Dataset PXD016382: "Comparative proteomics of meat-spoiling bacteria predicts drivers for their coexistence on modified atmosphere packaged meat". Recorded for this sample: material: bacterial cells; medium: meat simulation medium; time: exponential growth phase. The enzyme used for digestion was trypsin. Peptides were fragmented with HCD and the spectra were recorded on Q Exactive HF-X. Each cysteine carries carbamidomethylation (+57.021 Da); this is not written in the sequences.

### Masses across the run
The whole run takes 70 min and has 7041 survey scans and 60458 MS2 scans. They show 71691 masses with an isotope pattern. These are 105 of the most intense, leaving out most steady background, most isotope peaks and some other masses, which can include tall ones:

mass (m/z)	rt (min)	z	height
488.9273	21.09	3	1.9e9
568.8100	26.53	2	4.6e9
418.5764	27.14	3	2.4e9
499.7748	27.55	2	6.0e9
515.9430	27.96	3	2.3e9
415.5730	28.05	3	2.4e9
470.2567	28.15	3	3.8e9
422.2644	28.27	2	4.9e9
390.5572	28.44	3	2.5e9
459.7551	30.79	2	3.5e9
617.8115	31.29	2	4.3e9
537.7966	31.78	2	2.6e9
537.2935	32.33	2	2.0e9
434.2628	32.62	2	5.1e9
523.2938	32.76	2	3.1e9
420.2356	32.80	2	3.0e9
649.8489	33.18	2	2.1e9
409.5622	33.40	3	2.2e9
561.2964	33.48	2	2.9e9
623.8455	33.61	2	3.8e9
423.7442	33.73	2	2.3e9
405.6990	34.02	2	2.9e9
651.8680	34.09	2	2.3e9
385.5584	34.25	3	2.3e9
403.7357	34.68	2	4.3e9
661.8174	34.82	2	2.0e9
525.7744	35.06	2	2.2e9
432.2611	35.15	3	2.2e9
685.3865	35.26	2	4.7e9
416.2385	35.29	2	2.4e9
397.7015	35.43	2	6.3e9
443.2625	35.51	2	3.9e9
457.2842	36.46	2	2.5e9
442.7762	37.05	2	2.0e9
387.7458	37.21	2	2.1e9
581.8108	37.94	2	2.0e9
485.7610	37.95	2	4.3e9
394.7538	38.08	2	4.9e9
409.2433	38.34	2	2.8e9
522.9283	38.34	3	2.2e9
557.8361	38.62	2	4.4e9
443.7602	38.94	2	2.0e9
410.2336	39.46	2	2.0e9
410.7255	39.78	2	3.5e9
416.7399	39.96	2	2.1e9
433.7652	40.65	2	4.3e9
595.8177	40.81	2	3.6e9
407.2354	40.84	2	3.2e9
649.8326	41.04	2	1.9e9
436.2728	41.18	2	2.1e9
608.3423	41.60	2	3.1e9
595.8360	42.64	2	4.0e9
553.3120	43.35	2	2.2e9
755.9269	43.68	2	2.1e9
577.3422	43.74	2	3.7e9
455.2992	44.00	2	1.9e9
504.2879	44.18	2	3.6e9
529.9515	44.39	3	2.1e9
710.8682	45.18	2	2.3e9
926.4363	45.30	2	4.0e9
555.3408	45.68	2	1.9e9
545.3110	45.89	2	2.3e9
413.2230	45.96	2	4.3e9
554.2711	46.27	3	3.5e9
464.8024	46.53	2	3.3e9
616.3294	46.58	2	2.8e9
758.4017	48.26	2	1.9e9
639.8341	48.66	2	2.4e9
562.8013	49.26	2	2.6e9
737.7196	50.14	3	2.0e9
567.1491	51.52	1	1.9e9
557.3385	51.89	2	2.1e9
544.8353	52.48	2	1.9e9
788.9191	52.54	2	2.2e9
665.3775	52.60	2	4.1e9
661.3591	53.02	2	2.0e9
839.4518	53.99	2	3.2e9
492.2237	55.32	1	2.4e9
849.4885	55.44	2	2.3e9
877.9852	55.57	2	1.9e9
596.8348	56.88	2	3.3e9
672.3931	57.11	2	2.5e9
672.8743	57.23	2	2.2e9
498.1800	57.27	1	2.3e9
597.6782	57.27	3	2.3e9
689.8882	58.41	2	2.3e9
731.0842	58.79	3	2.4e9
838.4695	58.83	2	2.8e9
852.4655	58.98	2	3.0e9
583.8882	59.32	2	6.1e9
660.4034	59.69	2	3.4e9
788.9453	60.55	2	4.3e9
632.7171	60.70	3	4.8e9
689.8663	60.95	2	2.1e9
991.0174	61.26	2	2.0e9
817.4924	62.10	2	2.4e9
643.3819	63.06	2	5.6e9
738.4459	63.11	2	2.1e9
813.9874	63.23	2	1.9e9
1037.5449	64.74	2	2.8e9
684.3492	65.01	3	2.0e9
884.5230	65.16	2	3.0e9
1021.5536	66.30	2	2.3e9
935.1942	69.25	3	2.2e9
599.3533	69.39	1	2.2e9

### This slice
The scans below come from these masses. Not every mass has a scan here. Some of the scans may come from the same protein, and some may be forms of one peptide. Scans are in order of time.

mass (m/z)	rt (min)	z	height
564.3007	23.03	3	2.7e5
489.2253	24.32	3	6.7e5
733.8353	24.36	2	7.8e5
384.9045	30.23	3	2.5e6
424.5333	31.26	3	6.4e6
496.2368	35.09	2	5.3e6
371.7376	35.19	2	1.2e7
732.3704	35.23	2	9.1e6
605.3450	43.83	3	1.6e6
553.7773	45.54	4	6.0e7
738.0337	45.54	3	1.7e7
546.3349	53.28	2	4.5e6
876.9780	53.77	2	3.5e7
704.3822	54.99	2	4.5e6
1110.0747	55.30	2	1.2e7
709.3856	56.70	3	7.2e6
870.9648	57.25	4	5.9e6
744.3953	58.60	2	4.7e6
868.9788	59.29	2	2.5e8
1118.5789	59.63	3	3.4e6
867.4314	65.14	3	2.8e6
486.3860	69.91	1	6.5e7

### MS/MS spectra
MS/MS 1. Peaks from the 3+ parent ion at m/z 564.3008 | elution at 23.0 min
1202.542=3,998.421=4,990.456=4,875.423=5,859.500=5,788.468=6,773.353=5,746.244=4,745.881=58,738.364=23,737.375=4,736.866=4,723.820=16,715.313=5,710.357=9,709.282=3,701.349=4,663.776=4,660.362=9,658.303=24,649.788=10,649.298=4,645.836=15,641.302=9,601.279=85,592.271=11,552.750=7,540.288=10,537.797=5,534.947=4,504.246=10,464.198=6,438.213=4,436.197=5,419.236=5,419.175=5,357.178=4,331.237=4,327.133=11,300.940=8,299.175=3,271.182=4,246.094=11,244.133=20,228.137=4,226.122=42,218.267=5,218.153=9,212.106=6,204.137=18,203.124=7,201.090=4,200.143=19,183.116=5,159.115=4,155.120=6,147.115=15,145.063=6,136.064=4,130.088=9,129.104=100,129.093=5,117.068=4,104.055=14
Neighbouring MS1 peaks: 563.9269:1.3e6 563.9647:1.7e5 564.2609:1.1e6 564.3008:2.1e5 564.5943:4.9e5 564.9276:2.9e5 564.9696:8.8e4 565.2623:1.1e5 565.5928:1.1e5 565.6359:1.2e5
Matched peaks:
y1	147.115
y2	218.153
y3	331.237
y6	660.362
y7	788.468
y8	859.500
y10++	537.797
y12++	645.836
y13++	710.357
y14++	745.881
y15+++	540.288
b2	200.143
b3	271.182
b5++	244.133
b14++	736.866
y1-H2O	129.104
y1-NH3	130.088
y13-H2O++	701.349
y14-NH3++	737.375
b2-NH3	183.116
Interpretation: AKAESESQAKAEELAK at M+1 - 0.99
Source protein: Peptidoglycan-binding protein LysM (BTBSAS_110091, A0A1D2LUV8)

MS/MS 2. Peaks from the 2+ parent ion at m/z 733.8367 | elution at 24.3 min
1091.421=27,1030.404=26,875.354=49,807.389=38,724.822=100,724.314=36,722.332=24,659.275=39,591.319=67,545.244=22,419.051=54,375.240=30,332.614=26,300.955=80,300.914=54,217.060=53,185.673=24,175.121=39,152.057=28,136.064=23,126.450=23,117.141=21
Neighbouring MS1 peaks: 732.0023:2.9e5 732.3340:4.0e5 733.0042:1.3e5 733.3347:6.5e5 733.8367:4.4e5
Matched peaks:
y1	175.121
y3	375.240
y5	591.319
y7	807.389
b5	659.275
b7	875.354
b9	1091.421
precursor-H2O++	724.314
precursor-NH3++	724.822
Interpretation: REEEDTDSEISR at M+1 - 0.80 / something else - 0.20
Source protein: Peptidoglycan-binding protein LysM (BTBSAS_110091, A0A1D2LUV8), if the peptide is right

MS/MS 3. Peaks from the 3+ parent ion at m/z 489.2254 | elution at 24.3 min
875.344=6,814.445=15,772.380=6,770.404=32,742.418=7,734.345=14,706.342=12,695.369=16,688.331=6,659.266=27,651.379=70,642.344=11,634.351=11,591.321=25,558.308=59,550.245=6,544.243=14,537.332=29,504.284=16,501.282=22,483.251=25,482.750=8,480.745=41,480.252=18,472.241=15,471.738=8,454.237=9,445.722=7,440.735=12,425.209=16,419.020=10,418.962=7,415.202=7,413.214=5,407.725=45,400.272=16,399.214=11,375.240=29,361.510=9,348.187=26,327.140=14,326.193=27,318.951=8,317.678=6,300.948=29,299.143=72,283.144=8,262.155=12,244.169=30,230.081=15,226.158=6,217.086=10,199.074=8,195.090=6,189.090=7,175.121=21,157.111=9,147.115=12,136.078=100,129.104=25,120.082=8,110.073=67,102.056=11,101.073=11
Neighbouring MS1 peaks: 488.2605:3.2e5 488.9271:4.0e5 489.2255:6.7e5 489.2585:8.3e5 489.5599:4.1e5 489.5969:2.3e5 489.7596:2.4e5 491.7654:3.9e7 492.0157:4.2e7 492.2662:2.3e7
Matched peaks:
y1	175.121
y2	262.155
y3	375.240
y4	504.284
y5	591.321
y6	706.342
b3	415.202
b4	544.243
b5	659.266
b7	875.344
y1-H2O	157.111
y6-H2O	688.331
immonium E	102.056
Interpretation: REEEDTDSEISR - 0.90
Source protein: Peptidoglycan-binding protein LysM (BTBSAS_110091, A0A1D2LUV8)
Probable second peptide in the scan: RPYAPGQHGPTQR/3 at m/z 488.93, with y4 501.282, y5 558.308, b6 642.344, y6 695.369, b7 770.404

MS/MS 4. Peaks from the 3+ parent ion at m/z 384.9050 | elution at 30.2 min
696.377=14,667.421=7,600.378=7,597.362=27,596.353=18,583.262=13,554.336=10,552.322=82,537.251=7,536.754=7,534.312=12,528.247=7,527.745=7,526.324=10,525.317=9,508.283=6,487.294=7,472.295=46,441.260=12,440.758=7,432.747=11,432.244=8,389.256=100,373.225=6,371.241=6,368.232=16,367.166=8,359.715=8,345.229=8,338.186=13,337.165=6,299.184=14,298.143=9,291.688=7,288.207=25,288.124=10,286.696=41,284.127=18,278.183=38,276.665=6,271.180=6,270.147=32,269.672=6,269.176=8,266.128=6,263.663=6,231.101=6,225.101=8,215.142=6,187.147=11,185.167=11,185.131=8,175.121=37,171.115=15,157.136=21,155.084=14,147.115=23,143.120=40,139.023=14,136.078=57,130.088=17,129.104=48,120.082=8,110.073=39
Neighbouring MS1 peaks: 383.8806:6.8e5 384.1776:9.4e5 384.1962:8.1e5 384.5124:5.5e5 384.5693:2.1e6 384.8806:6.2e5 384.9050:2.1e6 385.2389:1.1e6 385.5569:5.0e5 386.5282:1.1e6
Matched peaks:
y1	175.121
y2	288.207
y3	389.256
y4	552.322
y4++	276.665
b2++	129.104
b4	487.294
b5	600.378
b7++	432.747
y2-NH3	271.180
y3-H2O	371.241
y4-H2O	534.312
b3-H2O	368.232
b5-H2O++	291.688
b6-H2O++	373.225
immonium Y	136.078
Interpretation: KKETLYTIR at M+1 - 0.99
Source protein: Zinc metalloprotease (rseP, A0A2X0S747)

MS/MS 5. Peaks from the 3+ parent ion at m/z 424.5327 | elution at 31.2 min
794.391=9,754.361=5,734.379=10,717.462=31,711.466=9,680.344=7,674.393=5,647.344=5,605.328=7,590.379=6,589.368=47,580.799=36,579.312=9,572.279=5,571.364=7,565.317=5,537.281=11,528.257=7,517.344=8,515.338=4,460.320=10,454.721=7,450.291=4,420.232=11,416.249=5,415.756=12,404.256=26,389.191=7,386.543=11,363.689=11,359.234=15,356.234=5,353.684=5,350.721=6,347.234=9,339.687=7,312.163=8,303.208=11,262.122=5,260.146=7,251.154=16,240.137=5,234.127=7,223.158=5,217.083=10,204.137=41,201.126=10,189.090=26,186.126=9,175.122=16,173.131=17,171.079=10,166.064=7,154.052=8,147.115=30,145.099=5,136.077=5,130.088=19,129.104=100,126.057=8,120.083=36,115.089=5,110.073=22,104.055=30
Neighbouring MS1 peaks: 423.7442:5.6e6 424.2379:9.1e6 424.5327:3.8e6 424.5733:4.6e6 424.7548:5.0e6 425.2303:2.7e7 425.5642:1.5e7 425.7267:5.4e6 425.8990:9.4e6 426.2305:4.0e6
Matched peaks:
y1	175.122
y3	450.291
y4	565.317
y5	680.344
y6	794.391
y7++	454.721
y8++	528.257
b2	217.083
a2	189.090
immonium F	120.083
Interpretation: SEFNNDDFKR - 0.99
Source protein: Peptidoglycan-binding protein LysM (BTBSAS_110091, A0A1D2LUV8)

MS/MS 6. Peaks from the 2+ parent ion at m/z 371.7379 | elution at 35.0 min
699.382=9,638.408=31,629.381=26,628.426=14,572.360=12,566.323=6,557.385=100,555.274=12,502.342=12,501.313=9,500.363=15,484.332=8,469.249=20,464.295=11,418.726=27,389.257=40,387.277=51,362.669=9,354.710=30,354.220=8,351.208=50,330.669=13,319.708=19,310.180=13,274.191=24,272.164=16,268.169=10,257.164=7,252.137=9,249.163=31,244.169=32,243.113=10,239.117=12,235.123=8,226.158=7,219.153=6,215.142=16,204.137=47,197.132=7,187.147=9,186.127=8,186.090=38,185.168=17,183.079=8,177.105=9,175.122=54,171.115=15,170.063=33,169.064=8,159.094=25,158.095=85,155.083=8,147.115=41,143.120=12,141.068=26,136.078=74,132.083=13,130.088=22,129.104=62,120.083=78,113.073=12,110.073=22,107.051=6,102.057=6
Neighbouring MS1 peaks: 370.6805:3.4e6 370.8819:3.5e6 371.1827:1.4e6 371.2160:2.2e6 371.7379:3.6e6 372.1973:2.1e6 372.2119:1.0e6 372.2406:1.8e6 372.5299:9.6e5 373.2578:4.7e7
Matched peaks:
y1	175.122
y2	274.191
y3	387.277
y4	500.363
y5	557.385
y6	628.426
b2	186.090
b3	243.113
y2-NH3	257.164
b2-NH3	169.064
a2	158.095
Interpretation: NAGILVR - 0.99
Source protein: Zinc metalloprotease (rseP, A0A2X0S747)

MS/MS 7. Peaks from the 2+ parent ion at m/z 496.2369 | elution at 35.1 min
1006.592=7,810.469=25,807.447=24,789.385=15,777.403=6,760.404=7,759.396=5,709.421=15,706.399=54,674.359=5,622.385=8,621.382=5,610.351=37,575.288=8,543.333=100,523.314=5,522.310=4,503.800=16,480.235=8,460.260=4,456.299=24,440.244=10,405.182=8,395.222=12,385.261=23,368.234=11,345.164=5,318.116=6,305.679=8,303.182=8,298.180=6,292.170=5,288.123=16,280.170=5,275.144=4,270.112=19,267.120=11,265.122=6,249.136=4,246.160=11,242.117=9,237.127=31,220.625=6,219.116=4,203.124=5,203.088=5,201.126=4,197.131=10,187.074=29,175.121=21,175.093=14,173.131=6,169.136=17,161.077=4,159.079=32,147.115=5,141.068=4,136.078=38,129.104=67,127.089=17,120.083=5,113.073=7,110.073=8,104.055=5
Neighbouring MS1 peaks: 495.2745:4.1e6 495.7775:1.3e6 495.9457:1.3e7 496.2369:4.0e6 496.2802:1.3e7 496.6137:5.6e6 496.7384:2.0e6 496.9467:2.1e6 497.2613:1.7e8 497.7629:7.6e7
Matched peaks:
y1	175.121
y2	246.160
y4	460.260
y5	575.288
y6	674.359
y7	789.385
b2	203.088
b3	318.116
a2	175.093
immonium M	104.055
Interpretation: AMDVDVDAR - 0.90
Source protein: DUF2087 domain-containing protein (CNY62_00395, A0A1D2LYK4)
Probable second peptide in the scan: YKGMPVTVIGHQR/3 at m/z 495.95, with b2 292.170, y2 303.182, y3 440.244, b4 480.235, y5 610.351, y6 709.421, b7 777.403, y7 810.469, y9 1006.592

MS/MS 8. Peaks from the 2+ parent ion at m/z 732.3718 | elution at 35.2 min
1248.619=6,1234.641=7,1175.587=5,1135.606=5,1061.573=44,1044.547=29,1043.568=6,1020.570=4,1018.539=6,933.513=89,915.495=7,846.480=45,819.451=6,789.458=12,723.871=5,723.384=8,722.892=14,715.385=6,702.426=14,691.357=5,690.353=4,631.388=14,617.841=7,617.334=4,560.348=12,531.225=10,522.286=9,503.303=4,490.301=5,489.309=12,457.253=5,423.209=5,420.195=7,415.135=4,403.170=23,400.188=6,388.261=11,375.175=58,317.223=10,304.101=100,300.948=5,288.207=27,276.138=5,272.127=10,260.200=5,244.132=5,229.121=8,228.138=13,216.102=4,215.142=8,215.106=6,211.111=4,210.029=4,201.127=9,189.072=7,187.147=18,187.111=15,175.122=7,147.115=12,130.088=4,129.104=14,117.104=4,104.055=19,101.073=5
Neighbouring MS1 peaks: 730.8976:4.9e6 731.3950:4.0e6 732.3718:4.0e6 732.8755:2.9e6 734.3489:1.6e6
Matched peaks:
y1	147.115
y2	260.200
y3	317.223
y4	388.261
y5	489.309
y6	560.348
y7	631.388
y8	702.426
y9	789.458
y10	846.480
y11	933.513
y12	1061.573
b2	189.072
b3	304.101
b4	403.170
y1-H2O	129.104
y1-NH3	130.088
y11-H2O	915.495
y12-H2O	1043.568
y12-NH3	1044.547
y12-H2O++	522.286
a4	375.175
DV-CO internal	187.111
DV internal	215.106
QS internal	216.102
VQ internal	228.138
AAT internal	244.132
GDV internal	272.127
GDVQ internal	400.188
immonium Q	101.073
immonium M	104.055
Interpretation: MGDVQSGSAAATAGIK - 0.99
Source protein: Zinc metalloprotease (rseP, A0A2X0S747)

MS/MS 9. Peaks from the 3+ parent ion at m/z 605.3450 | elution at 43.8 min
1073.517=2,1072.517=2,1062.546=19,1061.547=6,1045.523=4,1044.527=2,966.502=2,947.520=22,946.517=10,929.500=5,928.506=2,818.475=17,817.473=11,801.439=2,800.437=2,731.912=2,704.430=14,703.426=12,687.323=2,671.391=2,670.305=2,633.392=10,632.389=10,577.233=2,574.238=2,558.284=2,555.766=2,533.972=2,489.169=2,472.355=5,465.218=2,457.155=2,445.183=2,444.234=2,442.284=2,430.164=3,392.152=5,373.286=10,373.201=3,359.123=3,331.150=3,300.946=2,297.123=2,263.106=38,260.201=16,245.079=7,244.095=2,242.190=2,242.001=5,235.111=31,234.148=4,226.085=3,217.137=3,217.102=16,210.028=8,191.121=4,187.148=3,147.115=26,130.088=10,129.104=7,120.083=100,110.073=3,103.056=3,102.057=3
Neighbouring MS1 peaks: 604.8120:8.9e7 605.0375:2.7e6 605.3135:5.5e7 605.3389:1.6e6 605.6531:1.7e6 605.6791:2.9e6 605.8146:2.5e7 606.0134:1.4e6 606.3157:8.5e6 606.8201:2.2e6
Matched peaks:
y1	147.115
y2	234.148
y13++	731.912
y14++	800.437
y1-NH3	130.088
a2	187.148
immonium H	110.073
Interpretation: TLHGPNHLQLIQLDSK - 0.90
Source protein: DUF2087 domain-containing protein (CNY62_00395, A0A1D2LYK4)

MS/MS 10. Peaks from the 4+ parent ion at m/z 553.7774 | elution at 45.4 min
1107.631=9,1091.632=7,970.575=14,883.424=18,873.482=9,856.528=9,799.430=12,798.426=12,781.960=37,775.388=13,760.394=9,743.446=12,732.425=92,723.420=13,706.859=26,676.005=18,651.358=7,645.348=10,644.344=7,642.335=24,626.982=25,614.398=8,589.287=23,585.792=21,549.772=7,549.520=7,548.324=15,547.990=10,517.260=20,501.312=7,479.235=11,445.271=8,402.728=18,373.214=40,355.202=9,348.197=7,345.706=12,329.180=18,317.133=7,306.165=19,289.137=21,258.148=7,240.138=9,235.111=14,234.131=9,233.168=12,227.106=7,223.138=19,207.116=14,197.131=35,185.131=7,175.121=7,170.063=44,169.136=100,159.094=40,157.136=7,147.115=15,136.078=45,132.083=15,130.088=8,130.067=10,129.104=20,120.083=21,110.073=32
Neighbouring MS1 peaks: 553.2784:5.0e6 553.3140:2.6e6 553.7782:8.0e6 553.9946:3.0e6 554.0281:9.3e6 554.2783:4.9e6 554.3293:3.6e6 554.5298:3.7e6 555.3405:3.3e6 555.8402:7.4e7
Matched peaks:
y1	175.121
y3	445.271
y3++	223.138
y5++	329.180
y8++	479.235
y10++	585.792
y11++	642.335
y12++	706.859
y13++	775.388
y13+++	517.260
y15++	883.424
y15+++	589.287
y16+++	626.982
y17+++	676.005
a2	306.165
precursor-NH3++++	549.520
FLS internal	348.197
immonium H	110.073
immonium F	120.083
immonium W	159.094
precursor-NH3++++ 13C	549.772
Interpretation: WFLSEHEINVNGEPDNRR - 0.99
Source protein: Uncharacterized protein (CNY62_05930, A0A1D2KFJ4)

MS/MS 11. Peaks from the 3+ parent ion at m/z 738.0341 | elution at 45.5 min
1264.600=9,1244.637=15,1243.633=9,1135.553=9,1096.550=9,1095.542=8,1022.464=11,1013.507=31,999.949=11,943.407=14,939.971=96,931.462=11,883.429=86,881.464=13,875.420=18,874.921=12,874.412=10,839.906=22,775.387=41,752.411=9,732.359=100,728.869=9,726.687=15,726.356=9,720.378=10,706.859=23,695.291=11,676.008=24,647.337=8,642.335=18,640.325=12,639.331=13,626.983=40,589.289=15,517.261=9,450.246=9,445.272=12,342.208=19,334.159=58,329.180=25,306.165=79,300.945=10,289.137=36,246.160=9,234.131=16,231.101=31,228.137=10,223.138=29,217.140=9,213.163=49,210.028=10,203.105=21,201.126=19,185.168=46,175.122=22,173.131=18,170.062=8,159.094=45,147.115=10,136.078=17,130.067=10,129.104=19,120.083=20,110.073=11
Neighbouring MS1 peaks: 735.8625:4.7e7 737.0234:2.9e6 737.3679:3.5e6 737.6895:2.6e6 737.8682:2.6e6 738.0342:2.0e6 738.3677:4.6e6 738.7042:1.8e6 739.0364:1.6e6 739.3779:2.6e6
Same neutral mass as scan 10, at another charge and at about the same time. The peaks in common include scan 10's y5++, y11++, y12++, y13++, y15++, y15+++, y16+++ and y17+++.
Matched peaks:
y1	175.122
y3	445.272
y3++	223.138
y5++	329.180
y11++	642.335
y12++	706.859
y13++	775.387
y14++	839.906
y15++	883.429
y15+++	589.289
y16++	939.971
y16+++	626.983
y17++	1013.507
y17+++	676.008
b2	334.159
y5-NH3	640.325
y15-NH3++	874.921
y16-NH3++	931.462
a2	306.165
precursor-NH3+++	732.359
LS-CO internal	173.131
LS internal	201.126
IN internal	228.137
immonium H	110.073
immonium F	120.083
immonium W	159.094
y15-NH3++ 13C	875.420
Interpretation: WFLSEHEINVNGEPDNRR - 0.99
Source protein: Uncharacterized protein (CNY62_05930, A0A1D2KFJ4)

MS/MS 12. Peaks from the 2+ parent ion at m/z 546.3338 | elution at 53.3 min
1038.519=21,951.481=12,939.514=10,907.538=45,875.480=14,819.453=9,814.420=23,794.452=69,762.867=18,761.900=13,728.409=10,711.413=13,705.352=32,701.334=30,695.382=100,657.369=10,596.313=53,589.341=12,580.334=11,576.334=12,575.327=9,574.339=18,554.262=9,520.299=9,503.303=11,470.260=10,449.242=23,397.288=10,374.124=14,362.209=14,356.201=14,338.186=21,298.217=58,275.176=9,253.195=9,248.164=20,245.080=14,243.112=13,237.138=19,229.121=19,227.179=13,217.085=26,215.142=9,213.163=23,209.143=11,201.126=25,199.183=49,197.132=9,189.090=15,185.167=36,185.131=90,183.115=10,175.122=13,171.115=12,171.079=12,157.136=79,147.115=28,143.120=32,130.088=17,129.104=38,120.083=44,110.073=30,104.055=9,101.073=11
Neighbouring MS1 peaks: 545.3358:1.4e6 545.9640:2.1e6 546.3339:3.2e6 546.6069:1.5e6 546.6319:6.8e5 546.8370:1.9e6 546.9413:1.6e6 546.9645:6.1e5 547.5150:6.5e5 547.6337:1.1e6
Matched peaks:
y1	147.115
y3	275.176
y4	362.209
y5	449.242
y6	596.313
y7	695.382
y8	794.452
y9	907.538
b2	185.131
b3	298.217
b4	397.288
y1-H2O	129.104
y1-NH3	130.088
y2-NH3	201.126
a2	157.136
LV-CO internal	185.167
LL-CO internal	199.183
LV internal	213.163
LL internal	227.179
immonium F	120.083
Interpretation: ALLVVFSSGAK - 0.99
Source protein: DUF2087 domain-containing protein (CNY62_00395, A0A1D2LYK4)
Probable second peptide in the scan: IDEEISHIFSEYR/3 at m/z 546.61, with y1 175.122, b2 229.121, y2 338.186, y4 554.262, y5 701.334, y6 814.420, y7 951.481, y8 1038.519

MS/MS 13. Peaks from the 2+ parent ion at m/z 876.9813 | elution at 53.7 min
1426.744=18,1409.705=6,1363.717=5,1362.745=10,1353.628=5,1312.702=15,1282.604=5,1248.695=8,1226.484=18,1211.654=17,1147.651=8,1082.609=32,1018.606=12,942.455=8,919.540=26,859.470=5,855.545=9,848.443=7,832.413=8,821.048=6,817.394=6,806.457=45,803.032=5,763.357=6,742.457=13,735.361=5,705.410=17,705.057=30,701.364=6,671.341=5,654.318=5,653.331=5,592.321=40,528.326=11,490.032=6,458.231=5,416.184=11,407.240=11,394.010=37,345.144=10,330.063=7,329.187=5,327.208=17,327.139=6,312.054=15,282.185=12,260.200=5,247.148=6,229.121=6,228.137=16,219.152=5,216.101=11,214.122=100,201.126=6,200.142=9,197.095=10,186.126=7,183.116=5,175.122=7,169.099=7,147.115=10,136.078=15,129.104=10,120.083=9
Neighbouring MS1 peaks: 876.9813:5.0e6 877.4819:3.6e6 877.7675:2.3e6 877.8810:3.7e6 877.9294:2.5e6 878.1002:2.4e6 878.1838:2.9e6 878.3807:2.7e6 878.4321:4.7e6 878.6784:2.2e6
Matched peaks:
y1	147.115
y2	260.200
y3	407.240
y5	592.321
y6	705.410
y7	806.457
y8	919.540
y9	1082.609
y10	1211.654
y11	1312.702
y12	1426.744
b2	214.122
b3	327.208
b6	671.341
y1-H2O	129.104
y5-CH4SO	528.326
y7-CH4SO	742.457
y8-CH4SO	855.545
y9-CH4SO	1018.606
y10-CH4SO	1147.651
y11-CH4SO	1248.695
y12-CH4SO	1362.745
b2-NH3	197.095
b6-H2O	653.331
b6-NH3	654.318
a2	186.126
NI-CO internal	200.142
NT internal	216.101
NI internal	228.137
INT internal	329.187
NTE internal	345.144
INTE internal	458.231
immonium Y	136.078
Interpretation: VNINTEYITLGQM[Oxidation]LK - 0.99
Source protein: Uncharacterized protein (CNY62_05930, A0A1D2KFJ4)

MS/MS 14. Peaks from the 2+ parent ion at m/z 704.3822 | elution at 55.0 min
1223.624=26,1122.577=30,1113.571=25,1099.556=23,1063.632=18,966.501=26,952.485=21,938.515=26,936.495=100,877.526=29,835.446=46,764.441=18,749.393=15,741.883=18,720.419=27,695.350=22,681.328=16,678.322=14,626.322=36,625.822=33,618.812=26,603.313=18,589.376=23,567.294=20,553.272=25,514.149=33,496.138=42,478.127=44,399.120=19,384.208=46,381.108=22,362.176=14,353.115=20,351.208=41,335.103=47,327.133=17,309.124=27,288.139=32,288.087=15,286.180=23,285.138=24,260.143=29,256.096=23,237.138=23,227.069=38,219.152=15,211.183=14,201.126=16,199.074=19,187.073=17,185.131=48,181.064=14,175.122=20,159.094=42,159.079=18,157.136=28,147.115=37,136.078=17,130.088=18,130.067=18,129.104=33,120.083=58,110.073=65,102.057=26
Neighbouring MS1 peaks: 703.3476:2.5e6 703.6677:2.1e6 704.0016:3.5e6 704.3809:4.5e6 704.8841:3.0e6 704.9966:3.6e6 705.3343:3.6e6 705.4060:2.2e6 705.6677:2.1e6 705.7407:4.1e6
Matched peaks:
y1	175.122
y5	589.376
y6	720.419
y7	835.446
y8	936.495
y9	1122.577
y10	1223.624
b2	185.131
b3	286.180
y10-H2O++	603.313
a2	157.136
immonium W	159.094
Interpretation: IATWTDMTTIVR - 0.99
Source protein: Zinc metalloprotease (rseP, A0A2X0S747)
Probable second peptide in the scan: EDGDDVFVHFSAIQSDGFK/3 at m/z 705.00, with y1 147.115, y3 351.208, y5 553.272, y6 681.328, y9 952.485, y10 1099.556

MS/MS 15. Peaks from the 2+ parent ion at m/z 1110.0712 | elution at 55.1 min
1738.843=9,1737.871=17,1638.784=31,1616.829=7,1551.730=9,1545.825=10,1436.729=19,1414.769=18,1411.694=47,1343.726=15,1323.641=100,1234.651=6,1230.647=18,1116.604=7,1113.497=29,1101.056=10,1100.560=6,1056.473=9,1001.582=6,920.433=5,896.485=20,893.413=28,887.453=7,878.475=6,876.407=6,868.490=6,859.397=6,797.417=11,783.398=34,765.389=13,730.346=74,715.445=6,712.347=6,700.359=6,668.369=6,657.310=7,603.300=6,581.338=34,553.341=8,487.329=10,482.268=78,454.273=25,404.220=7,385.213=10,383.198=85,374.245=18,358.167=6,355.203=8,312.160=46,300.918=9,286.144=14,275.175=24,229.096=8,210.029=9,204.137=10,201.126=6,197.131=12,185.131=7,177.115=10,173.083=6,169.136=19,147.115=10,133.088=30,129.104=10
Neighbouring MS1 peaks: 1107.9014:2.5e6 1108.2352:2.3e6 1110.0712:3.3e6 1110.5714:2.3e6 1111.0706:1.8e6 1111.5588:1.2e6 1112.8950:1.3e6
Matched peaks:
y1	147.115
y2	204.137
y3	275.175
y4	374.245
y5	487.329
y7	715.445
y10	1001.582
y11	1116.604
y12	1230.647
y13	1343.726
y14	1414.769
y15	1545.825
b5	603.300
b8	876.407
y1-H2O	129.104
b6-NH3	657.310
precursor-H2O++	1101.056
Interpretation: INNNFAMALNDTGQEVIVAGK - 0.90
Source protein: Beta-glucoside operon antiterminator (BTBSAS_170015, A0A1D2KEJ8)

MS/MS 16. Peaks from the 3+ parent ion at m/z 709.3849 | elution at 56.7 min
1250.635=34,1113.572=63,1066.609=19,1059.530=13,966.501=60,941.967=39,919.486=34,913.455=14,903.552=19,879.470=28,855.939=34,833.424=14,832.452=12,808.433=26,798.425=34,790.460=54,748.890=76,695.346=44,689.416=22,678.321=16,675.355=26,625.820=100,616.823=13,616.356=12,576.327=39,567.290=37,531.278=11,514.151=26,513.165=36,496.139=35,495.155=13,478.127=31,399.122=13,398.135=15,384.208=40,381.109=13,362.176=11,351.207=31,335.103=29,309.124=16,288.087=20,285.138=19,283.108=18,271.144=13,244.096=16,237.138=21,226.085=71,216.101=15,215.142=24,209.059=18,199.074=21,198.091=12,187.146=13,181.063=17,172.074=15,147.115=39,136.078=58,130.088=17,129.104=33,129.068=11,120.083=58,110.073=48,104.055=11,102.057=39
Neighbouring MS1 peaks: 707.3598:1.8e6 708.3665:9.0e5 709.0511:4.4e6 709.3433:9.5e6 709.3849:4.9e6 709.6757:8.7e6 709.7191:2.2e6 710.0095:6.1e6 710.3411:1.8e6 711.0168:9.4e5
Matched peaks:
y1	147.115
y5	576.327
y6	689.416
y7	790.460
y8	903.552
y9	1066.609
b9	1059.530
y1-H2O	129.104
y1-NH3	130.088
b8-NH3	913.455
immonium E	102.057
immonium M	104.055
immonium Y	136.078
Interpretation: MEKVNINTEYITLGQMLK at M+1 - 0.60 / something else - 0.40
Source protein: Uncharacterized protein (CNY62_05930, A0A1D2KFJ4), if the peptide is right

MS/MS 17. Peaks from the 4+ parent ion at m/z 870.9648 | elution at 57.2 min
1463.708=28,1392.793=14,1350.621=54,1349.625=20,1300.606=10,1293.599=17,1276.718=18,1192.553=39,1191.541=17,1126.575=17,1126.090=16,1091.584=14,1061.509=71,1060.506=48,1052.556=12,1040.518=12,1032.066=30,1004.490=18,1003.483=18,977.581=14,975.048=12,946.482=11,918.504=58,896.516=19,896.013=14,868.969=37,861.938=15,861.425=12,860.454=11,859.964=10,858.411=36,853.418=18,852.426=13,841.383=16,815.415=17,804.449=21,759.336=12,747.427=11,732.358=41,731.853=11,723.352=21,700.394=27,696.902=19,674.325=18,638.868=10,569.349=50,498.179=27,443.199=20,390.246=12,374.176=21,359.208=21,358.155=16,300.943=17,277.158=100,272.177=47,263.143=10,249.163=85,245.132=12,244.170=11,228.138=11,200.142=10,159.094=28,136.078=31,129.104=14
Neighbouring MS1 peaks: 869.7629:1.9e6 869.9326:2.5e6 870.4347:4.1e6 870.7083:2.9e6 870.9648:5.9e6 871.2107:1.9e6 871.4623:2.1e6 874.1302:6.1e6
Matched peaks:
y12	1392.793
y12++	696.902
y13++	747.427
y14++	804.449
y15++	868.969
y16++	918.504
y17++	975.048
y18++	1032.066
b6	759.336
b7	858.411
y1-H2O	129.104
y15-H2O++	859.964
y15-NH3++	860.454
b7-NH3	841.383
b11-H2O	1300.606
b26-NH3++	1463.708
a2	272.177
PFE internal	374.176
PFESVN internal	674.325
immonium Y	136.078
immonium W	159.094
Interpretation: WLTDNEVPFESVNIVENTPTASELKEVYKK at M+1 - 0.90
Source protein: Putative oxidoreductase with thioredoxin domain (yusI, A0A1D2KKU5)

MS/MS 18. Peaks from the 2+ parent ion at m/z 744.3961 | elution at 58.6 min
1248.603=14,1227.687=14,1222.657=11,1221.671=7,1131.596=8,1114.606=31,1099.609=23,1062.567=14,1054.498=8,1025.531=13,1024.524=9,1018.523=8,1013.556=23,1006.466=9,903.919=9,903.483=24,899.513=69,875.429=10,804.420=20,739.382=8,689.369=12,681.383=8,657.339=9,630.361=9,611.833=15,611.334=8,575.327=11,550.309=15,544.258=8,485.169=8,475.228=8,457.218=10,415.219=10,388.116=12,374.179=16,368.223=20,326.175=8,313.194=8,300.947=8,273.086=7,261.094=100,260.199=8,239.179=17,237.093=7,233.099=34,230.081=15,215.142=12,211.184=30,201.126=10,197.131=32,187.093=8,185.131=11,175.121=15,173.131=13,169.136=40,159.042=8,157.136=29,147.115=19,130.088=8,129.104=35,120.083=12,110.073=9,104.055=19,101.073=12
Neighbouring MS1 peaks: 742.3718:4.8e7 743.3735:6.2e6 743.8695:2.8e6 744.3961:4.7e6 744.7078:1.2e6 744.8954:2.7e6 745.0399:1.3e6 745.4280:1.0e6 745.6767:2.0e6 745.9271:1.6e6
Matched peaks:
y1	147.115
y2	260.199
y4	575.327
y5	689.369
y7	899.513
y8	1013.556
y9	1114.606
y10	1227.687
b2	261.094
b3	374.179
b4	475.228
y1-H2O	129.104
y1-NH3	130.088
b4-H2O	457.218
a2	233.099
immonium M	104.055
Interpretation: MEITNPLNWEIK - 0.99
Source protein: Beta-glucoside operon antiterminator (BTBSAS_170015, A0A1D2KEJ8)

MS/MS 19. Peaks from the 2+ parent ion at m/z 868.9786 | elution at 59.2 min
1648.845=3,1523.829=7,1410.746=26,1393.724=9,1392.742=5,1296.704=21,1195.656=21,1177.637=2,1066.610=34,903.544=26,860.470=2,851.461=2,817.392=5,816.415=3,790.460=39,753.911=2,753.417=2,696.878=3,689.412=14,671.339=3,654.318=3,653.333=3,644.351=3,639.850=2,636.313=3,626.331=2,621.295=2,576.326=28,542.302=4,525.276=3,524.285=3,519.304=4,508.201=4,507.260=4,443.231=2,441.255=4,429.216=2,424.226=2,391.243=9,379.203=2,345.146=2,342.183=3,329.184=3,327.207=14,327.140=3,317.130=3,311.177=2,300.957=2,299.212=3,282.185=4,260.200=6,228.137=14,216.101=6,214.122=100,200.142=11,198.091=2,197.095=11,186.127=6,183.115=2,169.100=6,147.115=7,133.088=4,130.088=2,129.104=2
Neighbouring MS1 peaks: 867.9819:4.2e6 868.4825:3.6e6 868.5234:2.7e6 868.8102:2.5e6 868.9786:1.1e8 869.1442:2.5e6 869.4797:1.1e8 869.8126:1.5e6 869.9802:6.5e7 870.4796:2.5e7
Relative to scan 13, this peptide measures about 16.01 Da lighter. Recurring here: that scan's b2, b3, b6, y1 and y2. Shifted by that mass: scan 13's y3 to 391.243, y5 to 576.326, y6 to 689.412, y7 to 790.460, y8 to 903.544.
Matched peaks:
y1	147.115
y2	260.200
y3	391.243
y4	519.304
y5	576.326
y6	689.412
y7	790.460
y8	903.544
y9	1066.610
y10	1195.656
y11	1296.704
y12	1410.746
y13	1523.829
b2	214.122
b3	327.207
b4	441.255
b5	542.302
b6	671.339
y1-H2O	129.104
y1-NH3	130.088
y10-H2O	1177.637
y11-H2O++	639.850
y12-H2O	1392.742
y12-NH3	1393.724
y12-H2O++	696.878
y13-H2O++	753.417
y13-NH3++	753.911
b2-NH3	197.095
b4-NH3	424.226
b5-H2O	524.285
b5-NH3	525.276
b6-H2O	653.333
b6-NH3	654.318
b7-NH3	817.392
a2	186.127
a3	299.212
precursor-NH3++	860.470
NT-H2O internal	198.091
NI-CO internal	200.142
NT internal	216.101
NI internal	228.137
INT-H2O internal	311.177
GQM internal	317.130
INT internal	329.184
NIN internal	342.183
NTE internal	345.146
NINT internal	443.231
Interpretation: VNINTEYITLGQMLK - 0.99
Source protein: Uncharacterized protein (CNY62_05930, A0A1D2KFJ4)

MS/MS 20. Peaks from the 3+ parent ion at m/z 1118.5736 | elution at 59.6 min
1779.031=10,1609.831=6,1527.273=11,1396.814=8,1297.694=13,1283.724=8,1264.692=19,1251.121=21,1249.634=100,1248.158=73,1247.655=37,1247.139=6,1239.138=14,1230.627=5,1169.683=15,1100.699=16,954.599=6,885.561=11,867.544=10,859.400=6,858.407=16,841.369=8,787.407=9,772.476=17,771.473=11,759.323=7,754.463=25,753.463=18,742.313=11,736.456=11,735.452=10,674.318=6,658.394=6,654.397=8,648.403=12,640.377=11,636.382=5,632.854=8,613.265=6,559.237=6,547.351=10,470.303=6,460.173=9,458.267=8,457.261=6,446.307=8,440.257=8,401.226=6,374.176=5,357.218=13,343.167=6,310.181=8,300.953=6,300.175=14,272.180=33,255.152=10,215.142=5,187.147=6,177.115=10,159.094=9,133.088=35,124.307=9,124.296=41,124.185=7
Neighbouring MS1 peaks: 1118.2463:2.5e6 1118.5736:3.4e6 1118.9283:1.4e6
Matched peaks:
y2	310.181
y11	1264.692
y11++	632.854
y14	1609.831
y22++	1248.158
y23++	1297.694
y27++	1527.273
b2	300.175
b3	401.226
b7	858.407
y11-NH3	1247.655
y22-H2O++	1239.138
b5-NH3	613.265
b6-NH3	742.313
b7-NH3	841.369
a2	272.180
NEV internal	343.167
KEV internal	357.218
PFE internal	374.176
SELK internal	458.267
TDNE internal	460.173
LKEV internal	470.303
immonium W	159.094
Interpretation: WLTDNEVPFESVNIVEN[Deamidated]TPTASELKEVYK at M+1 - 0.45 / WLTDNEVPFESVN[Deamidated]IVENTPTASELKEVYK at M+1 - 0.10 / something else - 0.45
Source protein: Putative oxidoreductase with thioredoxin domain (yusI, A0A1D2KKU5), if the peptide is right

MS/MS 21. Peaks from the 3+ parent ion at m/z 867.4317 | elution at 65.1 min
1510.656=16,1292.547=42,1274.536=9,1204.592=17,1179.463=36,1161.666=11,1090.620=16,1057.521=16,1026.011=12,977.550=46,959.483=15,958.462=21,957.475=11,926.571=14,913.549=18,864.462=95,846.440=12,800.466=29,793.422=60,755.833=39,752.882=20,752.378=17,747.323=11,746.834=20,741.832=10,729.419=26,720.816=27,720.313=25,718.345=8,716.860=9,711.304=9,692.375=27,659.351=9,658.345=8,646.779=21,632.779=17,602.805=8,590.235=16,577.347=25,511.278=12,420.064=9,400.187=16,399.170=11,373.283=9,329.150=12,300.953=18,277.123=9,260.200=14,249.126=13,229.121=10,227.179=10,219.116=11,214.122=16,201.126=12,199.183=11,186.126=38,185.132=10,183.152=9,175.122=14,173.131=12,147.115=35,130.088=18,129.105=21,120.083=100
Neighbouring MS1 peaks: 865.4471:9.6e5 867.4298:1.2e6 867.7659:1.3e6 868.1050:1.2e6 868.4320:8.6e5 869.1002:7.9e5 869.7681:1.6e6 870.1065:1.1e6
Matched peaks:
y1	147.115
y2	260.200
y3	373.283
y5	577.347
y6	692.375
y7	793.422
y8	864.462
y9	977.550
y11	1161.666
b10	1179.463
b10++	590.235
b11	1292.547
b11++	646.779
b12++	720.313
b13	1510.656
b13++	755.833
y1-H2O	129.105
y1-NH3	130.088
y7-CH4SO	729.419
y8-CH4SO	800.466
y9-CH4SO	913.549
b11-H2O	1274.536
b12-H2O++	711.304
b13-H2O++	746.834
b13-NH3++	747.323
AL internal	185.132
LL-CO internal	199.183
DI-CO internal	201.126
FA internal	219.116
LL internal	227.179
DI internal	229.121
immonium F	120.083
b12++ 13C	720.816
Interpretation: DKVDQM[Oxidation]TDDDIFALLATDGM[Oxidation]LIK - 0.99
Source protein: Putative oxidoreductase with thioredoxin domain (yusI, A0A1D2KKU5)

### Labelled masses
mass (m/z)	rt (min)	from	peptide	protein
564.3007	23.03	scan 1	AKAESESQAKAEELAK at M+1	Peptidoglycan-binding protein LysM (A0A1D2LUV8)
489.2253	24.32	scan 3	REEEDTDSEISR	Peptidoglycan-binding protein LysM (A0A1D2LUV8)
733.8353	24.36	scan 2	REEEDTDSEISR at M+1 (uncertain)	Peptidoglycan-binding protein LysM (A0A1D2LUV8), if the peptide is right
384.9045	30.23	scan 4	KKETLYTIR at M+1	rseP
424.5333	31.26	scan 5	SEFNNDDFKR	Peptidoglycan-binding protein LysM (A0A1D2LUV8)
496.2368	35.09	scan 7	AMDVDVDAR	DUF2087 domain-containing protein (A0A1D2LYK4)
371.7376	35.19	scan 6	NAGILVR	rseP
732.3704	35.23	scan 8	MGDVQSGSAAATAGIK	rseP
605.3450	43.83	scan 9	TLHGPNHLQLIQLDSK	DUF2087 domain-containing protein (A0A1D2LYK4)
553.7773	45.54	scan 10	WFLSEHEINVNGEPDNRR	Uncharacterized protein (A0A1D2KFJ4)
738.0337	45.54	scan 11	WFLSEHEINVNGEPDNRR	Uncharacterized protein (A0A1D2KFJ4)
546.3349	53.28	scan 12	ALLVVFSSGAK	DUF2087 domain-containing protein (A0A1D2LYK4)
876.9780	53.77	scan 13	VNINTEYITLGQM[Oxidation]LK	Uncharacterized protein (A0A1D2KFJ4)
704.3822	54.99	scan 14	IATWTDMTTIVR	rseP
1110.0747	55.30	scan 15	INNNFAMALNDTGQEVIVAGK	Beta-glucoside operon antiterminator (A0A1D2KEJ8)
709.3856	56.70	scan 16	MEKVNINTEYITLGQMLK at M+1 (uncertain)	Uncharacterized protein (A0A1D2KFJ4), if the peptide is right
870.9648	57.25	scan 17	WLTDNEVPFESVNIVENTPTASELKEVYKK at M+1	yusI
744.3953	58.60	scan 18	MEITNPLNWEIK	Beta-glucoside operon antiterminator (A0A1D2KEJ8)
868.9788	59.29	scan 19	VNINTEYITLGQMLK	Uncharacterized protein (A0A1D2KFJ4)
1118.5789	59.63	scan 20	WLTDNEVPFESVNIVEN[Deamidated]TPTASELKEVYK at M+1 (only a guess)	yusI, if the peptide is right
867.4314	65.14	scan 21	DKVDQM[Oxidation]TDDDIFALLATDGM[Oxidation]LIK	yusI
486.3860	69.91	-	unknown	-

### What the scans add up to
- Scans 1, 3 and 5: 3 peptides of Peptidoglycan-binding protein LysM (BTBSAS_110091, A0A1D2LUV8). These scans cover residues 2-22 and 138-153 of its 234 residues. Scan 2 may belong here too.
- Scans 4, 6, 8 and 14: 4 peptides of Zinc metalloprotease (rseP, A0A2X0S747). These scans cover residues 28-34, 49-57, 206-221 and 234-245 of its 422 residues.
- Scans 7, 9 and 12: 3 peptides of DUF2087 domain-containing protein (CNY62_00395, A0A1D2LYK4). These scans cover residues 48-63, 73-83 and 137-145 of its 239 residues.
- Scans 10, 11, 13 and 19: 2 peptides of Uncharacterized protein (CNY62_05930, A0A1D2KFJ4). These scans cover residues 4-18 and 31-48 of its 72 residues. Scan 16 may belong here too.
- Scans 15 and 18: 2 peptides of Beta-glucoside operon antiterminator (BTBSAS_170015, A0A1D2KEJ8). These scans cover residues 7-27 and 108-119 of its 272 residues.
- Scans 17 and 21: 2 peptides of Putative oxidoreductase with thioredoxin domain (yusI, A0A1D2KKU5). These scans cover residues 19-48 and 71-93 of its 117 residues. Scan 20 may belong here too.